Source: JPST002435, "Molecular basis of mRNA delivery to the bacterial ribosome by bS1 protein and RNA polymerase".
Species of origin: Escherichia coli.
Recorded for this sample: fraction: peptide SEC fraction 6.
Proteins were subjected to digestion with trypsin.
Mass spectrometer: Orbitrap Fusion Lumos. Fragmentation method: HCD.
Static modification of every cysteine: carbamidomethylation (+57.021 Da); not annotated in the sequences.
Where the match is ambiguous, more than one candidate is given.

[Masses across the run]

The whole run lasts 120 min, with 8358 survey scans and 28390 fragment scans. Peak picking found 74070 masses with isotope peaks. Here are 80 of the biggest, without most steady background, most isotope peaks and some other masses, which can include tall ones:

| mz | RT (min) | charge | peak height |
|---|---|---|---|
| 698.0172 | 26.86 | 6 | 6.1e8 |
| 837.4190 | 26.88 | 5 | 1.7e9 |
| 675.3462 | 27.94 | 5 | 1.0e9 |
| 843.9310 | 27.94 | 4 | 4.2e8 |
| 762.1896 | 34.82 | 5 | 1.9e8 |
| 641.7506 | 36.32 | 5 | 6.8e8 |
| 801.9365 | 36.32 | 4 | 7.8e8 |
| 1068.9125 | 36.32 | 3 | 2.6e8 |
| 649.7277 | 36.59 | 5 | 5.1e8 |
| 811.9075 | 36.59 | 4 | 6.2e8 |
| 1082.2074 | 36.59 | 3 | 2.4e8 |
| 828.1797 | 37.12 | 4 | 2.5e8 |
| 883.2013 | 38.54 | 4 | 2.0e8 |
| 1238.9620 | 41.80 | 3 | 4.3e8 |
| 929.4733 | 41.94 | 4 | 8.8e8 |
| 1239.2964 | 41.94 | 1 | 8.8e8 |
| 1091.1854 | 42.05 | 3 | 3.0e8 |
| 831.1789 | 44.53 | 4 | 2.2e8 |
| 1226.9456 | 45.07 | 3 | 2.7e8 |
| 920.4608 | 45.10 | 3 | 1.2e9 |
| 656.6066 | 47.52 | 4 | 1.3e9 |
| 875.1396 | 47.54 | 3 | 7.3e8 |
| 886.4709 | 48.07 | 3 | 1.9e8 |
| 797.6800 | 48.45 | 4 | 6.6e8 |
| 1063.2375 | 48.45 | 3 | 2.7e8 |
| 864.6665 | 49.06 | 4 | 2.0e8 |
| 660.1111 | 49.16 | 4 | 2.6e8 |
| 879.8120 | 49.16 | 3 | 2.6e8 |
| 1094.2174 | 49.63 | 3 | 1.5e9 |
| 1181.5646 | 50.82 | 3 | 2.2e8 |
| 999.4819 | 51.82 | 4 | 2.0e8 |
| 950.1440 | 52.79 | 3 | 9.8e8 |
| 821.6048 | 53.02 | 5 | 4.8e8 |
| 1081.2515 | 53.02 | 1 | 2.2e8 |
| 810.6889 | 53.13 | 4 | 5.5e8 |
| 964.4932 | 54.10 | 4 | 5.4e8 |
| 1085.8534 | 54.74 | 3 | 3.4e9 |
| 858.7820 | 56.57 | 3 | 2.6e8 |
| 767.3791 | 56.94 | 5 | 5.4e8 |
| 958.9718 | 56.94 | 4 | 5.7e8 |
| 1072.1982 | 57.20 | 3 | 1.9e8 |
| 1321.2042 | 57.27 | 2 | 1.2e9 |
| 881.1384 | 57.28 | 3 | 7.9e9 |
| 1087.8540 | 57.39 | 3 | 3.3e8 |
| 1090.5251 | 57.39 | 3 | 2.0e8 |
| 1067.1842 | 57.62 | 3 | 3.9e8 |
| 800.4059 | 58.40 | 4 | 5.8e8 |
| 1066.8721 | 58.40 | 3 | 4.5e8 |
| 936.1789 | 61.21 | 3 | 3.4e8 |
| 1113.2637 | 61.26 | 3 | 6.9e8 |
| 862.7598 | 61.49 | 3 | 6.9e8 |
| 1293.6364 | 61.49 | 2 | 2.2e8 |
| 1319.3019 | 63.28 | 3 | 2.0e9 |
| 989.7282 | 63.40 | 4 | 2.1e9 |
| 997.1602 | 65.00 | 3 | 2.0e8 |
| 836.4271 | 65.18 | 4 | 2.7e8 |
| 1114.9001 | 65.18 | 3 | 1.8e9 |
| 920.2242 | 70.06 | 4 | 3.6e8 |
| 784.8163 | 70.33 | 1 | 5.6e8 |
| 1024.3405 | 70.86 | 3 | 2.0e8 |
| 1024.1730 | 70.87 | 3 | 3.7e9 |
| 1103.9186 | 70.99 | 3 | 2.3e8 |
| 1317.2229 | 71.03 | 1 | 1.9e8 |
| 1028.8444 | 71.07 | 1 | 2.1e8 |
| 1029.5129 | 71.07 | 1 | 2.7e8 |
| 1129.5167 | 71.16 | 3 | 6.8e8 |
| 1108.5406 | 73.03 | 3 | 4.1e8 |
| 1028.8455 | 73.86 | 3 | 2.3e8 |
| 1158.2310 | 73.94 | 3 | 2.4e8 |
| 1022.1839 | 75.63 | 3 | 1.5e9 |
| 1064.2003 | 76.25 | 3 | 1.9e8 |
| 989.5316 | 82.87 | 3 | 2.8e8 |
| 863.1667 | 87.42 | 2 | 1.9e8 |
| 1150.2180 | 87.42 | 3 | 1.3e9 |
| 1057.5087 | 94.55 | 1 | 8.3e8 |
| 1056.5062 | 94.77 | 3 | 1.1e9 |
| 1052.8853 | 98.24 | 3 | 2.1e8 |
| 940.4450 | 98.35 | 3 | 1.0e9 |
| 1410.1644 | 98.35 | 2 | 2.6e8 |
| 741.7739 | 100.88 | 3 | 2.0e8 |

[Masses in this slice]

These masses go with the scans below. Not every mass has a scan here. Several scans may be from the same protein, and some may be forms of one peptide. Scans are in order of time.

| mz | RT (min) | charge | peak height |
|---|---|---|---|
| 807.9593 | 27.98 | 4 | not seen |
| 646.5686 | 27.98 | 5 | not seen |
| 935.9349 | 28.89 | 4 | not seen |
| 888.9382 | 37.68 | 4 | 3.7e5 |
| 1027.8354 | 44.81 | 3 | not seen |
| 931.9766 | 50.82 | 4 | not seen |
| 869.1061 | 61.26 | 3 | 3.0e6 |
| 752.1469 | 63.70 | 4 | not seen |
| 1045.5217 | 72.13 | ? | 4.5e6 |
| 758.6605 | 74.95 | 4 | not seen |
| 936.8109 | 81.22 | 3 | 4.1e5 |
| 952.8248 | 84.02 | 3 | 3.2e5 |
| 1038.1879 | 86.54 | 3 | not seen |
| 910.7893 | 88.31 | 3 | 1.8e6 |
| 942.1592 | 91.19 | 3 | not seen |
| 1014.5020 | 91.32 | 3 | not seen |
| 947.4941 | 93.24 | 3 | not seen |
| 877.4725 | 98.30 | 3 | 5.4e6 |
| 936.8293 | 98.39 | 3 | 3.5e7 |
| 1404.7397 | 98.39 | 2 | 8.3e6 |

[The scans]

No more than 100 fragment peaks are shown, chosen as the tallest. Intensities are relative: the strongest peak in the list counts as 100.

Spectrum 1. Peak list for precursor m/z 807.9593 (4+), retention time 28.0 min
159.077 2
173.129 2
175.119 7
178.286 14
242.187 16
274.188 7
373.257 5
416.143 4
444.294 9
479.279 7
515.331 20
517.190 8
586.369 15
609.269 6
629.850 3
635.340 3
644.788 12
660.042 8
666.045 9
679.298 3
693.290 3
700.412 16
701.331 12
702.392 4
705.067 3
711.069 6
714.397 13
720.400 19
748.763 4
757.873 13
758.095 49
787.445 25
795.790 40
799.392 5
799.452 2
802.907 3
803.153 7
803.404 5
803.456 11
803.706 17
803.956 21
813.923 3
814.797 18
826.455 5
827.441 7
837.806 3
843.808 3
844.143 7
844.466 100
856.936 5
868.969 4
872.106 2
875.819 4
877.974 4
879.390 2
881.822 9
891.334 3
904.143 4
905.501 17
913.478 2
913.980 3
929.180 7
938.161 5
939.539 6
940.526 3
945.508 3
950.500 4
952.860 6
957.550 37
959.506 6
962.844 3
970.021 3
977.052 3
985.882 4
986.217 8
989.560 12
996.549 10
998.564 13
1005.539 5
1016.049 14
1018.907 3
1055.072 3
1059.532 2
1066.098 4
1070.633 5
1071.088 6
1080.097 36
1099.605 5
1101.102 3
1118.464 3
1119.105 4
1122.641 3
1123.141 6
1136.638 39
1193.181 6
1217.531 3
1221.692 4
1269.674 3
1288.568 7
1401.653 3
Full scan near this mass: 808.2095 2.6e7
Assigned peaks: 175.119 -> y1 +R; 274.188 -> y2 +V; 373.257 -> y3 +V; 444.294 -> y4 +A; 515.331 -> y5 +A; 586.369 -> y6 +A; 700.412 -> y7 +N; 787.445 -> y8 +S; 844.466 -> y9 +G; 957.550 -> y10 +L; 479.279 -> y10(2+); 1070.633 -> y11 +L; 1071.088 -> y20(2+); 940.526 -> y26(3+); 996.549 -> y28(3+) +PA; 242.187 -> b2 +KI; 998.564 -> b18(2+); 666.045 -> b18(3+); 1080.097 -> b19(2+) +Y; 720.400 -> b19(3+); 1136.638 -> b20(2+) +L; 758.095 -> b20(3+); 1193.181 -> b21(2+) +L; 795.790 -> b21(3+); 1221.692 -> b22(2+) +G; 814.797 -> b22(3+); 843.808 -> b23(3+) +S; 881.822 -> b24(3+) +N; 905.501 -> b25(3+) +A; 929.180 -> b26(3+) +A; 952.860 -> b27(3+) +A; 985.882 -> b28(3+) +V; 1018.907 -> b29(3+) +V; 826.455 -> y9-H2O; 827.441 -> y9-NH3; 939.539 -> y10-H2O; 989.560 -> b18-H2O(2+); 803.456 -> precursor-H2O(4+); 803.706 -> precursor-NH3(4+); 159.077 -> internal AS; 803.956 -> precursor-NH3(4+)+i; 844.143 -> b23(3+)+i; 986.217 -> b28(3+)+i
Shortlist: {"KIPAHMIIIASHRPDITTYLLGSNAAAVVR": 0.99}
Source protein: Universal stress protein F (uspF, P0A4P7)

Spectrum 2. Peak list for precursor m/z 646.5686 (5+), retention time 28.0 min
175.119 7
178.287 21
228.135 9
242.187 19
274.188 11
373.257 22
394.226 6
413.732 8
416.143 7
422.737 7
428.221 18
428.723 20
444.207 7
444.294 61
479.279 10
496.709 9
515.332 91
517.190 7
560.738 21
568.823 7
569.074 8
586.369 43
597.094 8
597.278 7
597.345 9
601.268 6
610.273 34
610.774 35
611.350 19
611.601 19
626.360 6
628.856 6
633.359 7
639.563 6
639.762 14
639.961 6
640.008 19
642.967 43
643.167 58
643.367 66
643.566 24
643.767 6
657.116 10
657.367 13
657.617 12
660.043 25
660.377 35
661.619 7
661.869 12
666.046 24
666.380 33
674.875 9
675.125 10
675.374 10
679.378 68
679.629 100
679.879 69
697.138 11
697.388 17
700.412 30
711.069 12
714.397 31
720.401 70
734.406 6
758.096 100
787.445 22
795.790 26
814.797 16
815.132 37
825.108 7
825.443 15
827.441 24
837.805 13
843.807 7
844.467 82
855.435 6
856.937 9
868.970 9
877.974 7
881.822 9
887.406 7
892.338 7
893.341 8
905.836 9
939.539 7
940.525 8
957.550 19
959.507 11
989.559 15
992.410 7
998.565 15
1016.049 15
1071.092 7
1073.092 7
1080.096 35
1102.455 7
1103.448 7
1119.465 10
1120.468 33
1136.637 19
The same neutral mass as scan 1, at another charge and at about the same time. Shared peaks include scan 1's y5, y6, y7, y8, y9, y10, y10(2+) and y26(3+).
Assigned peaks: 175.119 -> y1 +R; 274.188 -> y2 +V; 373.257 -> y3 +V; 444.294 -> y4 +A; 515.332 -> y5 +A; 586.369 -> y6 +A; 700.412 -> y7 +N; 787.445 -> y8 +S; 394.226 -> y8(2+); 844.467 -> y9 +G; 422.737 -> y9(2+); 957.550 -> y10 +L; 479.279 -> y10(2+); 940.525 -> y26(3+); 242.187 -> b2 +KI; 998.565 -> b18(2+); 666.046 -> b18(3+); 1080.096 -> b19(2+) +Y; 720.401 -> b19(3+); 1136.637 -> b20(2+) +L; 758.096 -> b20(3+); 795.790 -> b21(3+) +L; 814.797 -> b22(3+) +G; 843.807 -> b23(3+) +S; 881.822 -> b24(3+) +N; 827.441 -> y9-NH3; 413.732 -> y9-H2O(2+); 939.539 -> y10-H2O; 989.559 -> b18-H2O(2+); 642.967 -> precursor-H2O(5+); 643.167 -> precursor-NH3(5+); 643.367 -> precursor-NH3(5+)+i; 643.566 -> precursor-NH3(5+)+2i; 643.767 -> precursor-NH3(5+)+3i; 666.380 -> b18(3+)+i; 815.132 -> b22(3+)+i
Shortlist: {"KIPAHMIIIASHRPDITTYLLGSNAAAVVR": 0.99}
Source protein: Universal stress protein F (uspF, P0A4P7)

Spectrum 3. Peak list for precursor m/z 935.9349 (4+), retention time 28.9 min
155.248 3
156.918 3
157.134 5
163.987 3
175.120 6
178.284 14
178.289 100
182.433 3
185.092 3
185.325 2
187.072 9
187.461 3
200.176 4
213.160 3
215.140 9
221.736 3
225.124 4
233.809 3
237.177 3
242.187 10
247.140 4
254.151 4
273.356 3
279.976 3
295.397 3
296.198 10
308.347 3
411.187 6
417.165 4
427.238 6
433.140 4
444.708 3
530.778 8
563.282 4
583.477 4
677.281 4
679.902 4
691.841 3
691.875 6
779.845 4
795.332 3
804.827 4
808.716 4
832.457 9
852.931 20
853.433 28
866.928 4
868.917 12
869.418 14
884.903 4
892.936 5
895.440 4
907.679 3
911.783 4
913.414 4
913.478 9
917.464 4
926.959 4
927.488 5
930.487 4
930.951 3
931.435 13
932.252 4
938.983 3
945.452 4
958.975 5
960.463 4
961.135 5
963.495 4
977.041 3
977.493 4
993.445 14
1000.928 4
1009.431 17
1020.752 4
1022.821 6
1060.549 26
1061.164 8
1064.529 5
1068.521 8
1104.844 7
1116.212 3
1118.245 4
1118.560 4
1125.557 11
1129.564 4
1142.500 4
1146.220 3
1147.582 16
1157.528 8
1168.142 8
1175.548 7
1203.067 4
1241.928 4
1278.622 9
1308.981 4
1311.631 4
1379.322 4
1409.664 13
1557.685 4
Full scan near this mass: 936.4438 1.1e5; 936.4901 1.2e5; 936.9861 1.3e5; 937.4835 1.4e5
Assigned peaks: -
Shortlist: unidentified

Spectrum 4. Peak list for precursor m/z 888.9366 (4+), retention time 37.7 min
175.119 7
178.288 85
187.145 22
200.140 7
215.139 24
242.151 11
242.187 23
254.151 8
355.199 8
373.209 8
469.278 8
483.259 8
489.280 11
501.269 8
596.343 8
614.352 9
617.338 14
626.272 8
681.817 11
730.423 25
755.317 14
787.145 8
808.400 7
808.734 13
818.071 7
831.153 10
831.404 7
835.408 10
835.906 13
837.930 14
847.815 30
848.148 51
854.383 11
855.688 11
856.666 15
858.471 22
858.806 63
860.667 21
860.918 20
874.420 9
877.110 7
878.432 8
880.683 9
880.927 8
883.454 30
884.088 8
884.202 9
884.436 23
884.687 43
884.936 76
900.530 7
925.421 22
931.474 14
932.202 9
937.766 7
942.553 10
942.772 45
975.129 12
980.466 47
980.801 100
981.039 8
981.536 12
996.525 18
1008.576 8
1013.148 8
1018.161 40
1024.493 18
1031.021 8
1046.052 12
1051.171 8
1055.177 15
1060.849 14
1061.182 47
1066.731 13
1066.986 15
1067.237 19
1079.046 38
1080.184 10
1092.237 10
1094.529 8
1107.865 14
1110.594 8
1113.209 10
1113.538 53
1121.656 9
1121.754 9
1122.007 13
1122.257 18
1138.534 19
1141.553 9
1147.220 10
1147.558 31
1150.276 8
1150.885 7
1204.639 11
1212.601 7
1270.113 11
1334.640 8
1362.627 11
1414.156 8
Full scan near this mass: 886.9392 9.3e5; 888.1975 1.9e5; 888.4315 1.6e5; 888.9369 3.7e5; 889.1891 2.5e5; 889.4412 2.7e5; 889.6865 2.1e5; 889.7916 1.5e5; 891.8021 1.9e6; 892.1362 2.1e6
Assigned peaks: 175.119 -> y1 +R; 626.272 -> y4 +YQC; 755.317 -> y5 +E; 854.383 -> y6 +V; 925.421 -> y7 +A; 1024.493 -> y8 +V; 1138.534 -> y9 +N; 1362.627 -> y11 +SH; 681.817 -> y11(2+); 1079.046 -> y19(2+); 808.400 -> y21(3+) +EH; 942.772 -> y24(3+) +CQD; 980.466 -> y25(3+) +L; 1018.161 -> y26(3+) +L; 1060.849 -> y27(3+) +Q; 1094.529 -> y28(3+) +T; 1113.538 -> y29(3+) +G; 835.408 -> y29(4+); 1147.220 -> y30(3+) +T; 860.667 -> y30(4+); 215.139 -> b2 +IT; 373.209 -> b4 +GT; 501.269 -> b5 +Q; 614.352 -> b6 +L; 254.151 -> b3-H2O; 355.199 -> b4-H2O; 483.259 -> b5-H2O; 596.343 -> b6-H2O; 187.145 -> a2; 884.436 -> precursor-H2O(4+); 884.687 -> precursor-NH3(4+); 808.734 -> y21(3+)+i; 860.918 -> y30(4+)+i; 884.936 -> precursor-NH3(4+)+i; 980.801 -> y25(3+)+i; 1061.182 -> y27(3+)+i; 1147.558 -> y30(3+)+i
Shortlist: {"ITGTQLLCQDEHPSLLAALESHNVAVEYQCR": 0.99}
Source protein: Uncharacterized ferredoxin-like protein YfaE (yfaE, P0ABW3)

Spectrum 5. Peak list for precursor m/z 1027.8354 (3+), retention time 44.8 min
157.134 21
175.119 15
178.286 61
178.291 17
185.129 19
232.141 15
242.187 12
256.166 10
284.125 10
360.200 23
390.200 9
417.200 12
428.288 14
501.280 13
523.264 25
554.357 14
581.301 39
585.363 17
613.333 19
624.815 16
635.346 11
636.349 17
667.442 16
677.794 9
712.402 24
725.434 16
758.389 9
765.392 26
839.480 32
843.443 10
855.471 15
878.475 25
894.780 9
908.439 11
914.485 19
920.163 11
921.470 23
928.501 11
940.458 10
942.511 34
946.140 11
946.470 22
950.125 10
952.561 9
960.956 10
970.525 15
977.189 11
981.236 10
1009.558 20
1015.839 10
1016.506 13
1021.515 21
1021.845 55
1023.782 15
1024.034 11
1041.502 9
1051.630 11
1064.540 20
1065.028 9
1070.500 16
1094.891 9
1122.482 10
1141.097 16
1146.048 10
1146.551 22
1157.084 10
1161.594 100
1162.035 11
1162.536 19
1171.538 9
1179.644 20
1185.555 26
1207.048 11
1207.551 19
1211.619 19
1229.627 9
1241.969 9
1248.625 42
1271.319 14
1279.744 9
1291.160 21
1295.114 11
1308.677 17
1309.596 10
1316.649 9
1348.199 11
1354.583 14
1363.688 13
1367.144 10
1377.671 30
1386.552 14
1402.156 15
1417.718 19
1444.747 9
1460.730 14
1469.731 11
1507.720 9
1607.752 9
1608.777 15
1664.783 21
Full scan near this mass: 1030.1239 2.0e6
Assigned peaks: 175.119 -> y1 +R; 232.141 -> y2 +G; 360.200 -> y3 +Q; 523.264 -> y4 +Y; 636.349 -> y5 +L; 765.392 -> y6 +E; 878.475 -> y7 +I; 1064.540 -> y9 +GE; 1161.594 -> y10 +P; 581.301 -> y10(2+); 1248.625 -> y11 +S; 624.815 -> y11(2+); 1377.671 -> y12 +E; 1607.752 -> y14 +TE; 1664.783 -> y15 +G; 1070.500 -> y20(2+); 1185.555 -> y22(2+) +MV; 185.129 -> b2 +AI; 256.166 -> b3 +A; 613.333 -> b8; 712.402 -> b9 +V; 843.443 -> b10 +M; 942.511 -> b11 +V; 1417.718 -> b16; 157.134 -> a2; 284.125 -> internal PGE
Shortlist: {"AIAAGASAVMVGSM[Oxidation]LAGTEESPGEIELYQGR": 0.99}
Source protein: Inosine-5'-monophosphate dehydrogenase (guaB, P0ADG8)

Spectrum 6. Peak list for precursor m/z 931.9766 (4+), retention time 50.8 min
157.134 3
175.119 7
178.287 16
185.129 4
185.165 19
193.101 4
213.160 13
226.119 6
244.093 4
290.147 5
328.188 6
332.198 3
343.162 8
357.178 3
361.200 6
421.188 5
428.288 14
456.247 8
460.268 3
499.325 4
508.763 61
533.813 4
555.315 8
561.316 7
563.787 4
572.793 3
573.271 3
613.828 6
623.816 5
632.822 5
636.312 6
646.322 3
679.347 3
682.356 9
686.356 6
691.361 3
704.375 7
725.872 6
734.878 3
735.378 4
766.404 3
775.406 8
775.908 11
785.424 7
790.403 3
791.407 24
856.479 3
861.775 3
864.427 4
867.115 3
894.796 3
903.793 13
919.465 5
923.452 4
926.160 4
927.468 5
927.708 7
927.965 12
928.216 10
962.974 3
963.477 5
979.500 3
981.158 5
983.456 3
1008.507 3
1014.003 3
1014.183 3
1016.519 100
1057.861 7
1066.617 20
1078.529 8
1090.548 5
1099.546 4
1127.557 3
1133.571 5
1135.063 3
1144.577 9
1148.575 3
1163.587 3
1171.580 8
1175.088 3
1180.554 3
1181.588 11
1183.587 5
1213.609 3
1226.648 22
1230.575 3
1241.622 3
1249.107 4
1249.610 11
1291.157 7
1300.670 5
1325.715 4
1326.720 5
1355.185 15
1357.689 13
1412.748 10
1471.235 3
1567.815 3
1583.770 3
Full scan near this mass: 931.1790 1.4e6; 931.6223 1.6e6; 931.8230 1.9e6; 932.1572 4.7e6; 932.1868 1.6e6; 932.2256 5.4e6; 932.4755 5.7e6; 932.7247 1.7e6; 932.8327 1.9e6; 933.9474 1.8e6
Assigned peaks: -
Shortlist: unidentified

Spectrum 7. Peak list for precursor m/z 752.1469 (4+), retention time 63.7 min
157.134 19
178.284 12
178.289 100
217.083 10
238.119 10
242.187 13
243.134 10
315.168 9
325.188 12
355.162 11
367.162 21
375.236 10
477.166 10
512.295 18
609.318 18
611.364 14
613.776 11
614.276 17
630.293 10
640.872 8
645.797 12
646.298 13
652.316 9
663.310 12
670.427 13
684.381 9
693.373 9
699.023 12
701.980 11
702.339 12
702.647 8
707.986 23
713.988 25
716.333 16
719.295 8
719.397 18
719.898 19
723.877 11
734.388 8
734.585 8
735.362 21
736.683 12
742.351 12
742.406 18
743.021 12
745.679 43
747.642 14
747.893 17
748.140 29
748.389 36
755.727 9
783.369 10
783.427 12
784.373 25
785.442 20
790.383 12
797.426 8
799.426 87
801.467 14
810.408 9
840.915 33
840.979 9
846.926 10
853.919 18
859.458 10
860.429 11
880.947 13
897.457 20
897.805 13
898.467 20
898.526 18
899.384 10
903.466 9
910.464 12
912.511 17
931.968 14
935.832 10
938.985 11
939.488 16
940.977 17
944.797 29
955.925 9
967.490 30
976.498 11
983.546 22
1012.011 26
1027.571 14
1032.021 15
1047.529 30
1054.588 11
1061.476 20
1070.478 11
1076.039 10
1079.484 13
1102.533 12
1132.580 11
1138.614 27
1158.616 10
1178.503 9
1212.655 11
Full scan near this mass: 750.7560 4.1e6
Assigned peaks: 375.236 -> y3 +LSR; 512.295 -> y4 +H; 611.364 -> y5 +V; 742.406 -> y6 +M; 799.426 -> y7 +G; 912.511 -> y8 +I; 983.546 -> y9 +A; 1054.588 -> y10 +A; 1212.655 -> y12 +SA; 840.979 -> y16(2+); 797.426 -> y22(3+); 859.458 -> y24(3+) +SV; 897.805 -> y25(3+) +D; 315.168 -> b3 +NSL; 613.776 -> b11(2+); 663.310 -> b12(2+) +V; 784.373 -> b14(2+) +LE; 840.915 -> b15(2+) +L; 897.457 -> b16(2+) +L; 940.977 -> b17(2+) +S; 976.498 -> b18(2+) +A; 1012.011 -> b19(2+) +A; 1047.529 -> b20(2+) +A; 1132.580 -> b22(2+) +IG; 931.968 -> b17-H2O(2+); 967.490 -> b18-H2O(2+); 747.642 -> precursor-H2O(4+); 747.893 -> precursor-NH3(4+); 748.140 -> precursor-NH3(4+)+i; 748.389 -> precursor-NH3(4+)+2i
Shortlist: {"NSLDSVSDRDHVLELLSAAAIGMVHLSR": 0.99}
Source protein: Argininosuccinate lyase (argH, P11447)

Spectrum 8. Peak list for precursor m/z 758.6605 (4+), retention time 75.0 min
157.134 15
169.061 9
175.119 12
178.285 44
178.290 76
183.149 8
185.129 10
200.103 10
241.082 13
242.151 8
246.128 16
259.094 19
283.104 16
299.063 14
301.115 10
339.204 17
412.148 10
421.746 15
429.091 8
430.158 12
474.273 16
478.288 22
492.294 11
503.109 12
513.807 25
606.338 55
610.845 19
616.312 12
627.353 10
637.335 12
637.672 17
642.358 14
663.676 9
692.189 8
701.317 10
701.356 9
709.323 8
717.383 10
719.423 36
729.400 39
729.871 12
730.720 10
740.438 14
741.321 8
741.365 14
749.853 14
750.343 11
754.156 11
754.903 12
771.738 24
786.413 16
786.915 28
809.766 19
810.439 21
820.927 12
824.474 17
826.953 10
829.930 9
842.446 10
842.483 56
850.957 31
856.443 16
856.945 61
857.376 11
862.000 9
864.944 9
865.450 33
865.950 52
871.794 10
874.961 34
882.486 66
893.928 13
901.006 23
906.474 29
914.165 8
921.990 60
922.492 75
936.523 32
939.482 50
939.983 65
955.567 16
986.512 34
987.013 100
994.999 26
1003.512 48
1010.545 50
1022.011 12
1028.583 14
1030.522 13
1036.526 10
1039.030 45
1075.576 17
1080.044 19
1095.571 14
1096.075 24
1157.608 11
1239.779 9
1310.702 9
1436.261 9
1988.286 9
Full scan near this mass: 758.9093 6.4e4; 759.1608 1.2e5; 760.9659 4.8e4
Assigned peaks: 175.119 -> y1 +R; 492.294 -> y4 +AFV; 606.338 -> y5 +N; 719.423 -> y6 +L; 882.486 -> y7 +Y; 1010.545 -> y8 +Q; 610.845 -> y10(2+) +PL; 810.439 -> y13(2+) +DRQ; 874.961 -> y14(2+) +E; 939.482 -> y15(2+) +E; 1003.512 -> y16(2+) +Q; 1039.030 -> y17(2+) +A; 1095.571 -> y18(2+) +L; 730.720 -> y18(3+); 616.312 -> b5; 729.400 -> b6 +L; 842.483 -> b7 +L; 955.567 -> b8 +L; 842.446 -> b14(2+); 906.474 -> b15(2+) +Q; 1075.576 -> b18(2+) +PLQ; 865.950 -> y14-H2O(2+); 994.999 -> y16-NH3(2+); 1030.522 -> y17-NH3(2+); 824.474 -> b7-H2O; 246.128 -> a2; 754.156 -> precursor-H2O(4+); 339.204 -> internal QPL; 939.983 -> y15(2+)+i; 1096.075 -> y18(2+)+i
Shortlist: {"CLQTLLLLAQEEDRQPLQYLNAFVR": 0.99}
Source protein: Ribosomal protein S12 methylthiotransferase accessory factor YcaO (ycaO, P75838)

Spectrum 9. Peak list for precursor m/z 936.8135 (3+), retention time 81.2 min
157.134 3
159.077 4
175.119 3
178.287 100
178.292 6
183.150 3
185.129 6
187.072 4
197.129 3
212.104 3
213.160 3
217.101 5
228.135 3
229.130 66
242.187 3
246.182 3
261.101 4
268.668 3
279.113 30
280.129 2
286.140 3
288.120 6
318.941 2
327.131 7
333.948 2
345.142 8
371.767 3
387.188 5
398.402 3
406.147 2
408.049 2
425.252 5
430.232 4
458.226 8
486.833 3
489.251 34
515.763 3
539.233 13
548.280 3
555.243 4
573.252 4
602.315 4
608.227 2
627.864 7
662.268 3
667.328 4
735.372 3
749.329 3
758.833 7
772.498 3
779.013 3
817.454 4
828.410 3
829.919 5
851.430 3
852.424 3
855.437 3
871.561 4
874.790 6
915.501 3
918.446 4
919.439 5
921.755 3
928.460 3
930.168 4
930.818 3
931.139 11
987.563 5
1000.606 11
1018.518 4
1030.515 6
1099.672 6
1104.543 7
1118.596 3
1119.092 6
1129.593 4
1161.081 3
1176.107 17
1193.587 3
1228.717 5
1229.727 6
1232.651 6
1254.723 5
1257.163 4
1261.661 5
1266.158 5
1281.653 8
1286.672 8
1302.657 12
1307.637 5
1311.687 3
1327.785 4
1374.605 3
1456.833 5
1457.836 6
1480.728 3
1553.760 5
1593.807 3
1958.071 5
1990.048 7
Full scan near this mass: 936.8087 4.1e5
Assigned peaks: -
Shortlist: unidentified

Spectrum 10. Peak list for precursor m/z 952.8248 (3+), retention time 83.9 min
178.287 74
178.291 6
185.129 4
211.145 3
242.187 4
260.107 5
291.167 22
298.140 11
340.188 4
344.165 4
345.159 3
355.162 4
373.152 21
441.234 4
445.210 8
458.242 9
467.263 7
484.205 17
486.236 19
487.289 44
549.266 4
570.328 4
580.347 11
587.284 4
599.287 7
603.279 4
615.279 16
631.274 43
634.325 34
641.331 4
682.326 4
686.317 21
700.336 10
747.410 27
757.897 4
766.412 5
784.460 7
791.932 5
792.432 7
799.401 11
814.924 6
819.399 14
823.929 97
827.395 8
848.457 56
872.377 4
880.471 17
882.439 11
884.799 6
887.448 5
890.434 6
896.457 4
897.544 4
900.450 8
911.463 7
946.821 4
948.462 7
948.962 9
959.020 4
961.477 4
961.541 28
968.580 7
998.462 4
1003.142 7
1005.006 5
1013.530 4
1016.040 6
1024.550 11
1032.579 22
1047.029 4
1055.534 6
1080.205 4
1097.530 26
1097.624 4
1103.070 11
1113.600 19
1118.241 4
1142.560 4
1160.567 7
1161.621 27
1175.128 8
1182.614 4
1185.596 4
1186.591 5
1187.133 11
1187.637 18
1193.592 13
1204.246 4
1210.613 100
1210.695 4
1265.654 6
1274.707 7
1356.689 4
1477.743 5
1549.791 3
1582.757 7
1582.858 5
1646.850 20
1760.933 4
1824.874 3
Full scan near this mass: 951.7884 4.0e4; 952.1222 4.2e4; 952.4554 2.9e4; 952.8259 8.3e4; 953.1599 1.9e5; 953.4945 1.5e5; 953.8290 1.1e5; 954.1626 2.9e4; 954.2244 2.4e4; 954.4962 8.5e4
Assigned peaks: 291.167 -> y3 +GSK; 487.289 -> y5 +PV; 634.325 -> y6 +M[Oxidation]; 747.410 -> y7 +L; 848.457 -> y8 +T; 961.541 -> y9 +L; 1032.579 -> y10 +A; 1161.621 -> y11 +E; 1274.707 -> y12 +I; 1549.791 -> y14 +GW[Dioxidation]; 1646.850 -> y15 +P; 823.929 -> y15(2+); 880.471 -> y16(2+) +I; 1113.600 -> y21(2+); 1187.133 -> y22(2+) +F; 355.162 -> b4; 484.205 -> b5 +E; 631.274 -> b6 +F; 827.395 -> b8 +PV; 998.462 -> b10 +NG; 1097.530 -> b11 +V; 1210.613 -> b12 +I; 1582.757 -> b15 +PGW[Dioxidation]; 1824.874 -> b17 +IE; 570.328 -> y6-CH4SO; 784.460 -> y8-CH4SO; 897.544 -> y9-CH4SO; 968.580 -> y10-CH4SO; 1097.624 -> y11-CH4SO; 1582.858 -> y15-CH4SO; 791.932 -> y15-CH4SO(2+); 814.924 -> y15-H2O(2+); 1193.592 -> b12-NH3; 603.279 -> a6; 799.401 -> a8; 1182.614 -> a12; 946.821 -> precursor-H2O(3+); 185.129 -> internal AL; 211.145 -> internal IP; 298.140 -> internal EPA; 344.165 -> internal M[Oxidation]PV; 373.152 -> internal PGW[Dioxidation]; 445.210 -> internal PAEF; 458.242 -> internal FPVN; 467.263 -> internal PVNGV; 486.236 -> internal IPGW[Dioxidation]; 580.347 -> internal PVNGVI; 615.279 -> internal PGW[Dioxidation]IE; 641.331 -> internal PAEFPV; 686.317 -> internal PGW[Dioxidation]IEA; 792.432 -> y15-CH4SO(2+)+i; 1187.637 -> y22(2+)+i
Shortlist: {"GEPAEFPVNGVIPGW[Dioxidation]IEALTLM[Oxidation]PVGSK": 0.85}
Source protein: FKBP-type 22 kDa peptidyl-prolyl cis-trans isomerase (fklB, P0A9L3)

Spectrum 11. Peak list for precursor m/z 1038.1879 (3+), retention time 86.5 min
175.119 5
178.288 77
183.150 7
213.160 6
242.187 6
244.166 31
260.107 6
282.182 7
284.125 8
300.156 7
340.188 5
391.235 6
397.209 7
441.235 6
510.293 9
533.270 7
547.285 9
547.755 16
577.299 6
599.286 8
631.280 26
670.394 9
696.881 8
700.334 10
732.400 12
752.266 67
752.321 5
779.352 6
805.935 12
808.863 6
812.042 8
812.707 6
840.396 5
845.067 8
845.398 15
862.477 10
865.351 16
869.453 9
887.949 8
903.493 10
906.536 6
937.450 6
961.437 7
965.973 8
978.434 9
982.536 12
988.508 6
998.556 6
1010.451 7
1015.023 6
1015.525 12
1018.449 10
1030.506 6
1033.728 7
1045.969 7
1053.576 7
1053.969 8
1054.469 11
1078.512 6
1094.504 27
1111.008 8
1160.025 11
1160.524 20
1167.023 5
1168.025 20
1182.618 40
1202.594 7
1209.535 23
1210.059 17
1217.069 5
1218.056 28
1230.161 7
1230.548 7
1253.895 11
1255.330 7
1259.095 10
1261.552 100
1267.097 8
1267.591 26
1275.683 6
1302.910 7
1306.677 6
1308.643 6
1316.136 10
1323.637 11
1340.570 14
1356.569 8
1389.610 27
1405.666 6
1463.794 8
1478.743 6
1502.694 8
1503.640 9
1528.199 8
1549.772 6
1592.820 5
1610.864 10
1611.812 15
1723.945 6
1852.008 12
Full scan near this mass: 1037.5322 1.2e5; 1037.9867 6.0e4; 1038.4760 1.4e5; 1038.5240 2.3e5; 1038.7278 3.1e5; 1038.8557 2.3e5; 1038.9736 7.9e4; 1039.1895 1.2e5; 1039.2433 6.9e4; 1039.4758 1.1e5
Assigned peaks: 175.119 -> y1 +R; 752.266 -> y5; 865.351 -> y6 +L; 978.434 -> y7 +I; 1261.552 -> y10 +PGE; 631.280 -> y10(2+); 1389.610 -> y11 +Q; 1502.694 -> y12 +I; 965.973 -> y16(2+); 213.160 -> b2 +LV; 869.453 -> b8; 982.536 -> b9 +I; 1053.576 -> b10 +A; 1182.618 -> b11 +E; 1463.794 -> b14 +PLA; 1610.864 -> b15 +F; 1723.945 -> b16 +I; 1852.008 -> b17 +Q; 282.182 -> internal PLA; 284.125 -> internal PGE; 300.156 -> internal GEI; 340.188 -> internal EPL; 397.209 -> internal PGEI; 510.293 -> internal PGEIL; 670.394 -> internal PLAFIQ
Shortlist: {"LVAGQVDWIAEPLAFIQPGEILPCCCR": 0.99}
Source protein: Uncharacterized ferredoxin-like protein YfaE (yfaE, P0ABW3)

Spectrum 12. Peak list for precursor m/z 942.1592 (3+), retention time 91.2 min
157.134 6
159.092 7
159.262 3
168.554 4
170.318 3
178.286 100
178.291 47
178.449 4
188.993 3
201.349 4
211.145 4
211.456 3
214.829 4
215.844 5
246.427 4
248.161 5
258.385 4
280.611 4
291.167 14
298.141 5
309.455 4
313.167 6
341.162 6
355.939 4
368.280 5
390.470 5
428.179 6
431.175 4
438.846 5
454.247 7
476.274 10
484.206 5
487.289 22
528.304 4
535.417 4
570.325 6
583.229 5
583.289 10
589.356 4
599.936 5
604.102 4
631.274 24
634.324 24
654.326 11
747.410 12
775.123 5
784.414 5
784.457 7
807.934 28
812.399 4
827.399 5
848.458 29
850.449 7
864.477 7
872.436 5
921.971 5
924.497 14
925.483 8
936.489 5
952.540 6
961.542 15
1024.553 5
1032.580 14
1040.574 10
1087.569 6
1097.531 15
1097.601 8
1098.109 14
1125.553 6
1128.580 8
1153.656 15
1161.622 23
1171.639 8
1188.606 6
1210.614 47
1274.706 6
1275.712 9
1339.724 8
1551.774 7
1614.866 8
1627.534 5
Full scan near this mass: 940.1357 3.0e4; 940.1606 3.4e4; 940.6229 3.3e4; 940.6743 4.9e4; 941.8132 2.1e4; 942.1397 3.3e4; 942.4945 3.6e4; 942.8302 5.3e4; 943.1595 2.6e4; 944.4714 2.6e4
Relative to scan 10, the neutral mass is about 32.00 Da lighter. The peaks in common include that scan's y5, y6, y7, y8, y9, y10, y11 and y12. Shifted by that mass, divided by the ion's charge: scan 10's y15 to 1614.866, y15(2+) to 807.934, y16(2+) to 864.477, y21(2+) to 1097.601.
Assigned peaks: 291.167 -> y3 +GSK; 487.289 -> y5 +PV; 634.324 -> y6 +M[Oxidation]; 747.410 -> y7 +L; 848.458 -> y8 +T; 961.542 -> y9 +L; 1032.580 -> y10 +A; 1161.622 -> y11 +E; 1274.706 -> y12 +I; 1614.866 -> y15 +PGW; 807.934 -> y15(2+); 864.477 -> y16(2+) +I; 1097.601 -> y21(2+); 484.206 -> b5; 631.274 -> b6 +F; 827.399 -> b8 +PV; 1097.531 -> b11 +NGV; 1210.614 -> b12 +I; 570.325 -> y6-CH4SO; 784.457 -> y8-CH4SO; 1040.574 -> y20-NH3(2+); 936.489 -> precursor-NH3(3+); 211.145 -> internal IP; 298.141 -> internal EPA; 341.162 -> internal PGW; 454.247 -> internal IPGW; 583.289 -> internal PGWIE; 654.326 -> internal PGWIEA; 159.092 -> W immonium; 1098.109 -> y21(2+)+i; 1275.712 -> y12+i
Shortlist: {"GEPAEFPVNGVIPGWIEALTLM[Oxidation]PVGSK": 0.99}
Source protein: FKBP-type 22 kDa peptidyl-prolyl cis-trans isomerase (fklB, P0A9L3)

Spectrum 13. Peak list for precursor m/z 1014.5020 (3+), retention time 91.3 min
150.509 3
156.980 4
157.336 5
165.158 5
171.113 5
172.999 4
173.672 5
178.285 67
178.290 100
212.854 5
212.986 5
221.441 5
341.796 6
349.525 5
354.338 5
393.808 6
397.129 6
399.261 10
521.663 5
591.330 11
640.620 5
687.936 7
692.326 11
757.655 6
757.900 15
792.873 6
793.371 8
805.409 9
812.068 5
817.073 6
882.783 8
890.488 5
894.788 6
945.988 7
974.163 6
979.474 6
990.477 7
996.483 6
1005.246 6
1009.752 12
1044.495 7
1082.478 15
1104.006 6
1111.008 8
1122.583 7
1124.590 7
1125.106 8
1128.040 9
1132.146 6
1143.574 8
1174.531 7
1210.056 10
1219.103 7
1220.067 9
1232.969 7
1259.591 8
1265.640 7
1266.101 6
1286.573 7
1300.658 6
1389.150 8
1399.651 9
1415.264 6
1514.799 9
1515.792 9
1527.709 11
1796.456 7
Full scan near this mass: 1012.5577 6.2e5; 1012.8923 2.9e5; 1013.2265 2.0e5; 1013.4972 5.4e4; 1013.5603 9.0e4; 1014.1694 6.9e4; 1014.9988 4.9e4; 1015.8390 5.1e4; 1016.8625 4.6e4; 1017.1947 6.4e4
Assigned peaks: 591.330 -> y5; 1514.799 -> y14; 757.900 -> y14(2+); 882.783 -> y24(3+); 1082.478 -> b9; 1286.573 -> b11 +FG; 1399.651 -> b12 +L; 1527.709 -> b13 +Q; 792.873 -> b14(2+) +G; 1104.006 -> b20-H2O(2+); 793.371 -> b14(2+)+i; 1515.792 -> y14+i
Shortlist: {"[Gln->pyro-Glu]-QFHQLGCEVFGLQGPDIDAELIMLTAR": 0.60}
Source protein: Histidine--tRNA ligase (hisS, P60908), if the peptide is right

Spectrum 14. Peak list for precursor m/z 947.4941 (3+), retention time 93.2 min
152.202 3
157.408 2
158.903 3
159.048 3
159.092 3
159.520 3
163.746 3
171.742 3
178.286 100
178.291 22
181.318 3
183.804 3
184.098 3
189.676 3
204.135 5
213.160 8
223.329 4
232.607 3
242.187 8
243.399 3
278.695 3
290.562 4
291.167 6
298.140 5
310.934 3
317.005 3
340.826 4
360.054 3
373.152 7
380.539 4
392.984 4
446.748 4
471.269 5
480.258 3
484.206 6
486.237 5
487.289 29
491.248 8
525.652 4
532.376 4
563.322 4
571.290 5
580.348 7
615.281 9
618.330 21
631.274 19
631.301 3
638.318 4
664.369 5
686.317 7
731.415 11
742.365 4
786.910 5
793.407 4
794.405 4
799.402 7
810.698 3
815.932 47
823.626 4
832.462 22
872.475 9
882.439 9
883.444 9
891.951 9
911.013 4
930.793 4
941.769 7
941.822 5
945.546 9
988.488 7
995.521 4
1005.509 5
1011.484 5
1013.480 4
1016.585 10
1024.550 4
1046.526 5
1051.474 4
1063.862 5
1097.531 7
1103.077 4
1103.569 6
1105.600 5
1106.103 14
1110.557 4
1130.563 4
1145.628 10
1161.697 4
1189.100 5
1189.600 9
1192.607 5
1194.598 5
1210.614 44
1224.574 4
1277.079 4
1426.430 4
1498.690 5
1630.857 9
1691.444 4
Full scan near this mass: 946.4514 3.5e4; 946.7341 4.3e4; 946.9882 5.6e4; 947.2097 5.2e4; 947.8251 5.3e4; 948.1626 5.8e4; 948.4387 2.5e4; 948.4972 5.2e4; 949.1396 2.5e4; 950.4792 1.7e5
Assigned peaks: 291.167 -> y3 +GSK; 487.289 -> y5 +PV; 618.330 -> y6 +M; 731.415 -> y7 +L; 832.462 -> y8 +T; 945.546 -> y9 +L; 1016.585 -> y10 +A; 1145.628 -> y11 +E; 1630.857 -> y15; 815.932 -> y15(2+); 872.475 -> y16(2+) +I; 1105.600 -> y21(2+); 484.206 -> b5; 631.274 -> b6 +F; 1097.531 -> b11; 1210.614 -> b12 +I; 1192.607 -> b12-H2O; 941.822 -> precursor-NH3(3+); 298.140 -> internal EPA; 373.152 -> internal PGW[Dioxidation]; 486.237 -> internal IPGW[Dioxidation]; 580.348 -> internal PVNGVI; 615.281 -> internal PGW[Dioxidation]IE; 686.317 -> internal PGW[Dioxidation]IEA; 159.092 -> W immonium
Shortlist: {"GEPAEFPVNGVIPGW[Dioxidation]IEALTLMPVGSK": 0.35}
Source protein: FKBP-type 22 kDa peptidyl-prolyl cis-trans isomerase (fklB, P0A9L3), if the peptide is right

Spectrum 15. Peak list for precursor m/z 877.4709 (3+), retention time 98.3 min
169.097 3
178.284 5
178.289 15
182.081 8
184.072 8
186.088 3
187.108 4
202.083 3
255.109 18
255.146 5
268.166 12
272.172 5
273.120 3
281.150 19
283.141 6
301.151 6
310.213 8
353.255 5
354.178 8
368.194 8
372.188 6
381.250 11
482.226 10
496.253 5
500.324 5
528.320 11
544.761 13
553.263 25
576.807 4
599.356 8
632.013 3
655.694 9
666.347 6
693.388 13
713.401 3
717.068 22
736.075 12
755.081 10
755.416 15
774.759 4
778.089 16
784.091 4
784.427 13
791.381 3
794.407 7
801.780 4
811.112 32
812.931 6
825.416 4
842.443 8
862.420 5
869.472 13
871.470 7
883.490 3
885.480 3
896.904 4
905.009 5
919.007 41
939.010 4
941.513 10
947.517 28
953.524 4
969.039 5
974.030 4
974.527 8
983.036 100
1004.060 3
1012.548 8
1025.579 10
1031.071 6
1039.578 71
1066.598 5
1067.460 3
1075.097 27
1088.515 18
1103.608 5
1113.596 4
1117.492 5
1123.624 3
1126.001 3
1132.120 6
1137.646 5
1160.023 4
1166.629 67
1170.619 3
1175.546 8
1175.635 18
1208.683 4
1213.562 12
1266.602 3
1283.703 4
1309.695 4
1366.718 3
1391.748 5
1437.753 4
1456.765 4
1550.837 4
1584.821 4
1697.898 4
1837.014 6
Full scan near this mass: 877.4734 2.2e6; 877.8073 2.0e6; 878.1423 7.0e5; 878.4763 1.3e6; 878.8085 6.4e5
Assigned peaks: 182.081 -> y1 +Y; 281.150 -> y2 +V; 482.226 -> y5 +GGS; 553.263 -> y6 +A; 666.347 -> y7 +I; 794.407 -> y9 +GA; 169.097 -> b2 +AP; 268.166 -> b3 +V; 381.250 -> b4 +I; 528.320 -> b5 +F; 599.356 -> b6 +A; 713.401 -> b7 +N; 842.443 -> b8 +E; 941.513 -> b9 +V; 1012.548 -> b10 +A; 1113.596 -> b11 +T; 1170.619 -> b12 +G; 1283.703 -> b13 +L; 812.931 -> b16(2+) +FGH; 869.472 -> b17(2+) +L; 1837.014 -> b18 +V; 919.007 -> b18(2+); 947.517 -> b19(2+) +G; 983.036 -> b20(2+) +A; 1039.578 -> b21(2+) +I; 1075.097 -> b22(2+) +A; 1103.608 -> b23(2+) +G; 1132.120 -> b24(2+) +G; 1175.635 -> b25(2+) +S; 825.416 -> b8-NH3; 939.010 -> b19-NH3(2+); 974.030 -> b20-H2O(2+); 974.527 -> b20-NH3(2+); 1031.071 -> b21-NH3(2+); 1166.629 -> b25-H2O(2+); 353.255 -> a4; 500.324 -> a5; 871.470 -> precursor-H2O(3+); 184.072 -> internal GGS-H2O; 186.088 -> internal AN; 187.108 -> internal SV; 202.083 -> internal GGS; 273.120 -> internal AGGS; 301.151 -> internal GGSV; 310.213 -> internal PVI
Shortlist: {"APVIFANEVATGLFGHLVGAIAGGSVY": 0.99}
Source protein: Metalloprotease PmbA (pmbA, P0AFK1)

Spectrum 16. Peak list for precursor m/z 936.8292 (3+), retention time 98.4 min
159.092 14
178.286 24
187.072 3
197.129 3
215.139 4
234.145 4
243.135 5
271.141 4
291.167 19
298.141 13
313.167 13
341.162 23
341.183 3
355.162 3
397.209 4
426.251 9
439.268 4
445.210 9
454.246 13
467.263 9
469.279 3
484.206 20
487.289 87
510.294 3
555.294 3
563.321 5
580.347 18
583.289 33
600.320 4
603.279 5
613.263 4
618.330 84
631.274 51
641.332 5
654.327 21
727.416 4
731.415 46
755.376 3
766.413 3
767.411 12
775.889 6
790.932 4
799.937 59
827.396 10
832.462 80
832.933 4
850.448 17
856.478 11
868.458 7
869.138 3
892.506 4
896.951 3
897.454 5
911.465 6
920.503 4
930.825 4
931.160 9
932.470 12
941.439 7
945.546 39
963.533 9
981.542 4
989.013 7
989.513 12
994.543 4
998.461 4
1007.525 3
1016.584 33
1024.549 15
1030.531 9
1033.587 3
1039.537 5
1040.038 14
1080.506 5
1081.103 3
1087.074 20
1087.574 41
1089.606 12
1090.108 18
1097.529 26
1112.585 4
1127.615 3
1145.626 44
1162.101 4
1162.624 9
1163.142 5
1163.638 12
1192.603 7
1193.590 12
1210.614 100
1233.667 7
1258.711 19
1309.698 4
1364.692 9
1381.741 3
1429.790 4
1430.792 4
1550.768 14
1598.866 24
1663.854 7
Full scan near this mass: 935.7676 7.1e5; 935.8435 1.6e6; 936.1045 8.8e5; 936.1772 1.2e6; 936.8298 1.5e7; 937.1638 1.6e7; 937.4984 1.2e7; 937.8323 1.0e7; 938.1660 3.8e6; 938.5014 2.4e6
Relative to scan 12, the neutral mass is about 15.99 Da lighter. Recurring here: scan 12's b5, b6, b8, b11, b12, y3 and y5. Shifted by that mass: that scan's y6 to 618.330, y7 to 731.415, y8 to 832.462, y9 to 945.546, y10 to 1016.584.
Assigned peaks: 234.145 -> y2 +SK; 291.167 -> y3 +G; 487.289 -> y5 +PV; 618.330 -> y6 +M; 731.415 -> y7 +L; 832.462 -> y8 +T; 945.546 -> y9 +L; 1016.584 -> y10 +A; 1145.626 -> y11 +E; 1258.711 -> y12 +I; 1598.866 -> y15 +PGW; 799.937 -> y15(2+); 856.478 -> y16(2+) +I; 1089.606 -> y21(2+); 1163.142 -> y22(2+) +F; 187.072 -> b2 +GE; 355.162 -> b4 +PA; 484.206 -> b5 +E; 631.274 -> b6 +F; 827.396 -> b8 +PV; 941.439 -> b9 +N; 998.461 -> b10 +G; 1097.529 -> b11 +V; 1210.614 -> b12 +I; 1364.692 -> b14 +PG; 1550.768 -> b15 +W; 1663.854 -> b16 +I; 469.279 -> y5-H2O; 600.320 -> y6-H2O; 1127.615 -> y11-H2O; 790.932 -> y15-H2O(2+); 1081.103 -> y21-NH3(2+); 613.263 -> b6-H2O; 1080.506 -> b11-NH3; 1192.603 -> b12-H2O; 1193.590 -> b12-NH3; 603.279 -> a6; 930.825 -> precursor-H2O(3+); 931.160 -> precursor-NH3(3+); 197.129 -> internal PV; 215.139 -> internal LT; 243.135 -> internal IE; 271.141 -> internal VNG; 298.141 -> internal EPA; 341.162 -> internal PGW; 341.183 -> internal PVGS; 445.210 -> internal PAEF; 454.246 -> internal IPGW; 467.263 -> internal PVNGV; 580.347 -> internal PVNGVI; 583.289 -> internal PGWIE; 641.332 -> internal PAEFPV; 654.327 -> internal PGWIEA; 159.092 -> W immonium; 1090.108 -> y21(2+)+i; 1163.638 -> y22(2+)+i
Shortlist: {"GEPAEFPVNGVIPGWIEALTLMPVGSK": 0.99}
Source protein: FKBP-type 22 kDa peptidyl-prolyl cis-trans isomerase (fklB, P0A9L3)

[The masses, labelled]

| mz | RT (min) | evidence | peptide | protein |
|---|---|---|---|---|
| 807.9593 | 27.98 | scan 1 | KIPAHMIIIASHRPDITTYLLGSNAAAVVR | uspF |
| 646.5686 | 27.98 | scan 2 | KIPAHMIIIASHRPDITTYLLGSNAAAVVR | uspF |
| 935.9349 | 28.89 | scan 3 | not assigned | - |
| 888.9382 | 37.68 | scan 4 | ITGTQLLCQDEHPSLLAALESHNVAVEYQCR | yfaE |
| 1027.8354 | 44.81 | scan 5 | AIAAGASAVMVGSM[Oxidation]LAGTEESPGEIELYQGR | guaB |
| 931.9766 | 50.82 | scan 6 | not assigned | - |
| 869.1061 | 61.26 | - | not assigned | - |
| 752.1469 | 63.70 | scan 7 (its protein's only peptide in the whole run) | NSLDSVSDRDHVLELLSAAAIGMVHLSR | argH (rests on one peptide) |
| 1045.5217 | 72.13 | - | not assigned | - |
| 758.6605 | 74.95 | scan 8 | CLQTLLLLAQEEDRQPLQYLNAFVR | ycaO |
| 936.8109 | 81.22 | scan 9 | not assigned | - |
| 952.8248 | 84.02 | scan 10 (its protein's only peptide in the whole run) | GEPAEFPVNGVIPGW[Dioxidation]IEALTLM[Oxidation]PVGSK | fklB (rests on one peptide) |
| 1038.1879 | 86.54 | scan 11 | LVAGQVDWIAEPLAFIQPGEILPCCCR | yfaE |
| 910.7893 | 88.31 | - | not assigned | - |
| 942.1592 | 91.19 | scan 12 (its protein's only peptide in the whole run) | GEPAEFPVNGVIPGWIEALTLM[Oxidation]PVGSK | fklB (rests on one peptide) |
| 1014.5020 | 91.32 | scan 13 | [Gln->pyro-Glu]-QFHQLGCEVFGLQGPDIDAELIMLTAR (uncertain) | hisS, if the peptide is right |
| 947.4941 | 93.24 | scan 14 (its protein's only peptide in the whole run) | GEPAEFPVNGVIPGW[Dioxidation]IEALTLMPVGSK (only a guess) | fklB, if the peptide is right (rests on one peptide) |
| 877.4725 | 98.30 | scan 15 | APVIFANEVATGLFGHLVGAIAGGSVY | pmbA |
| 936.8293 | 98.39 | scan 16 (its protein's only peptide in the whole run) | GEPAEFPVNGVIPGWIEALTLMPVGSK | fklB (rests on one peptide) |
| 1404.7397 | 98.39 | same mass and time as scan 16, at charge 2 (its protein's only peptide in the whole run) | GEPAEFPVNGVIPGWIEALTLMPVGSK | fklB (rests on one peptide) |

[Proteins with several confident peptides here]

- Scans 4 and 11: 2 peptides of Uncharacterized ferredoxin-like protein YfaE (yfaE, P0ABW3). These scans cover residues 8-38 and 49-75 of its 84 residues.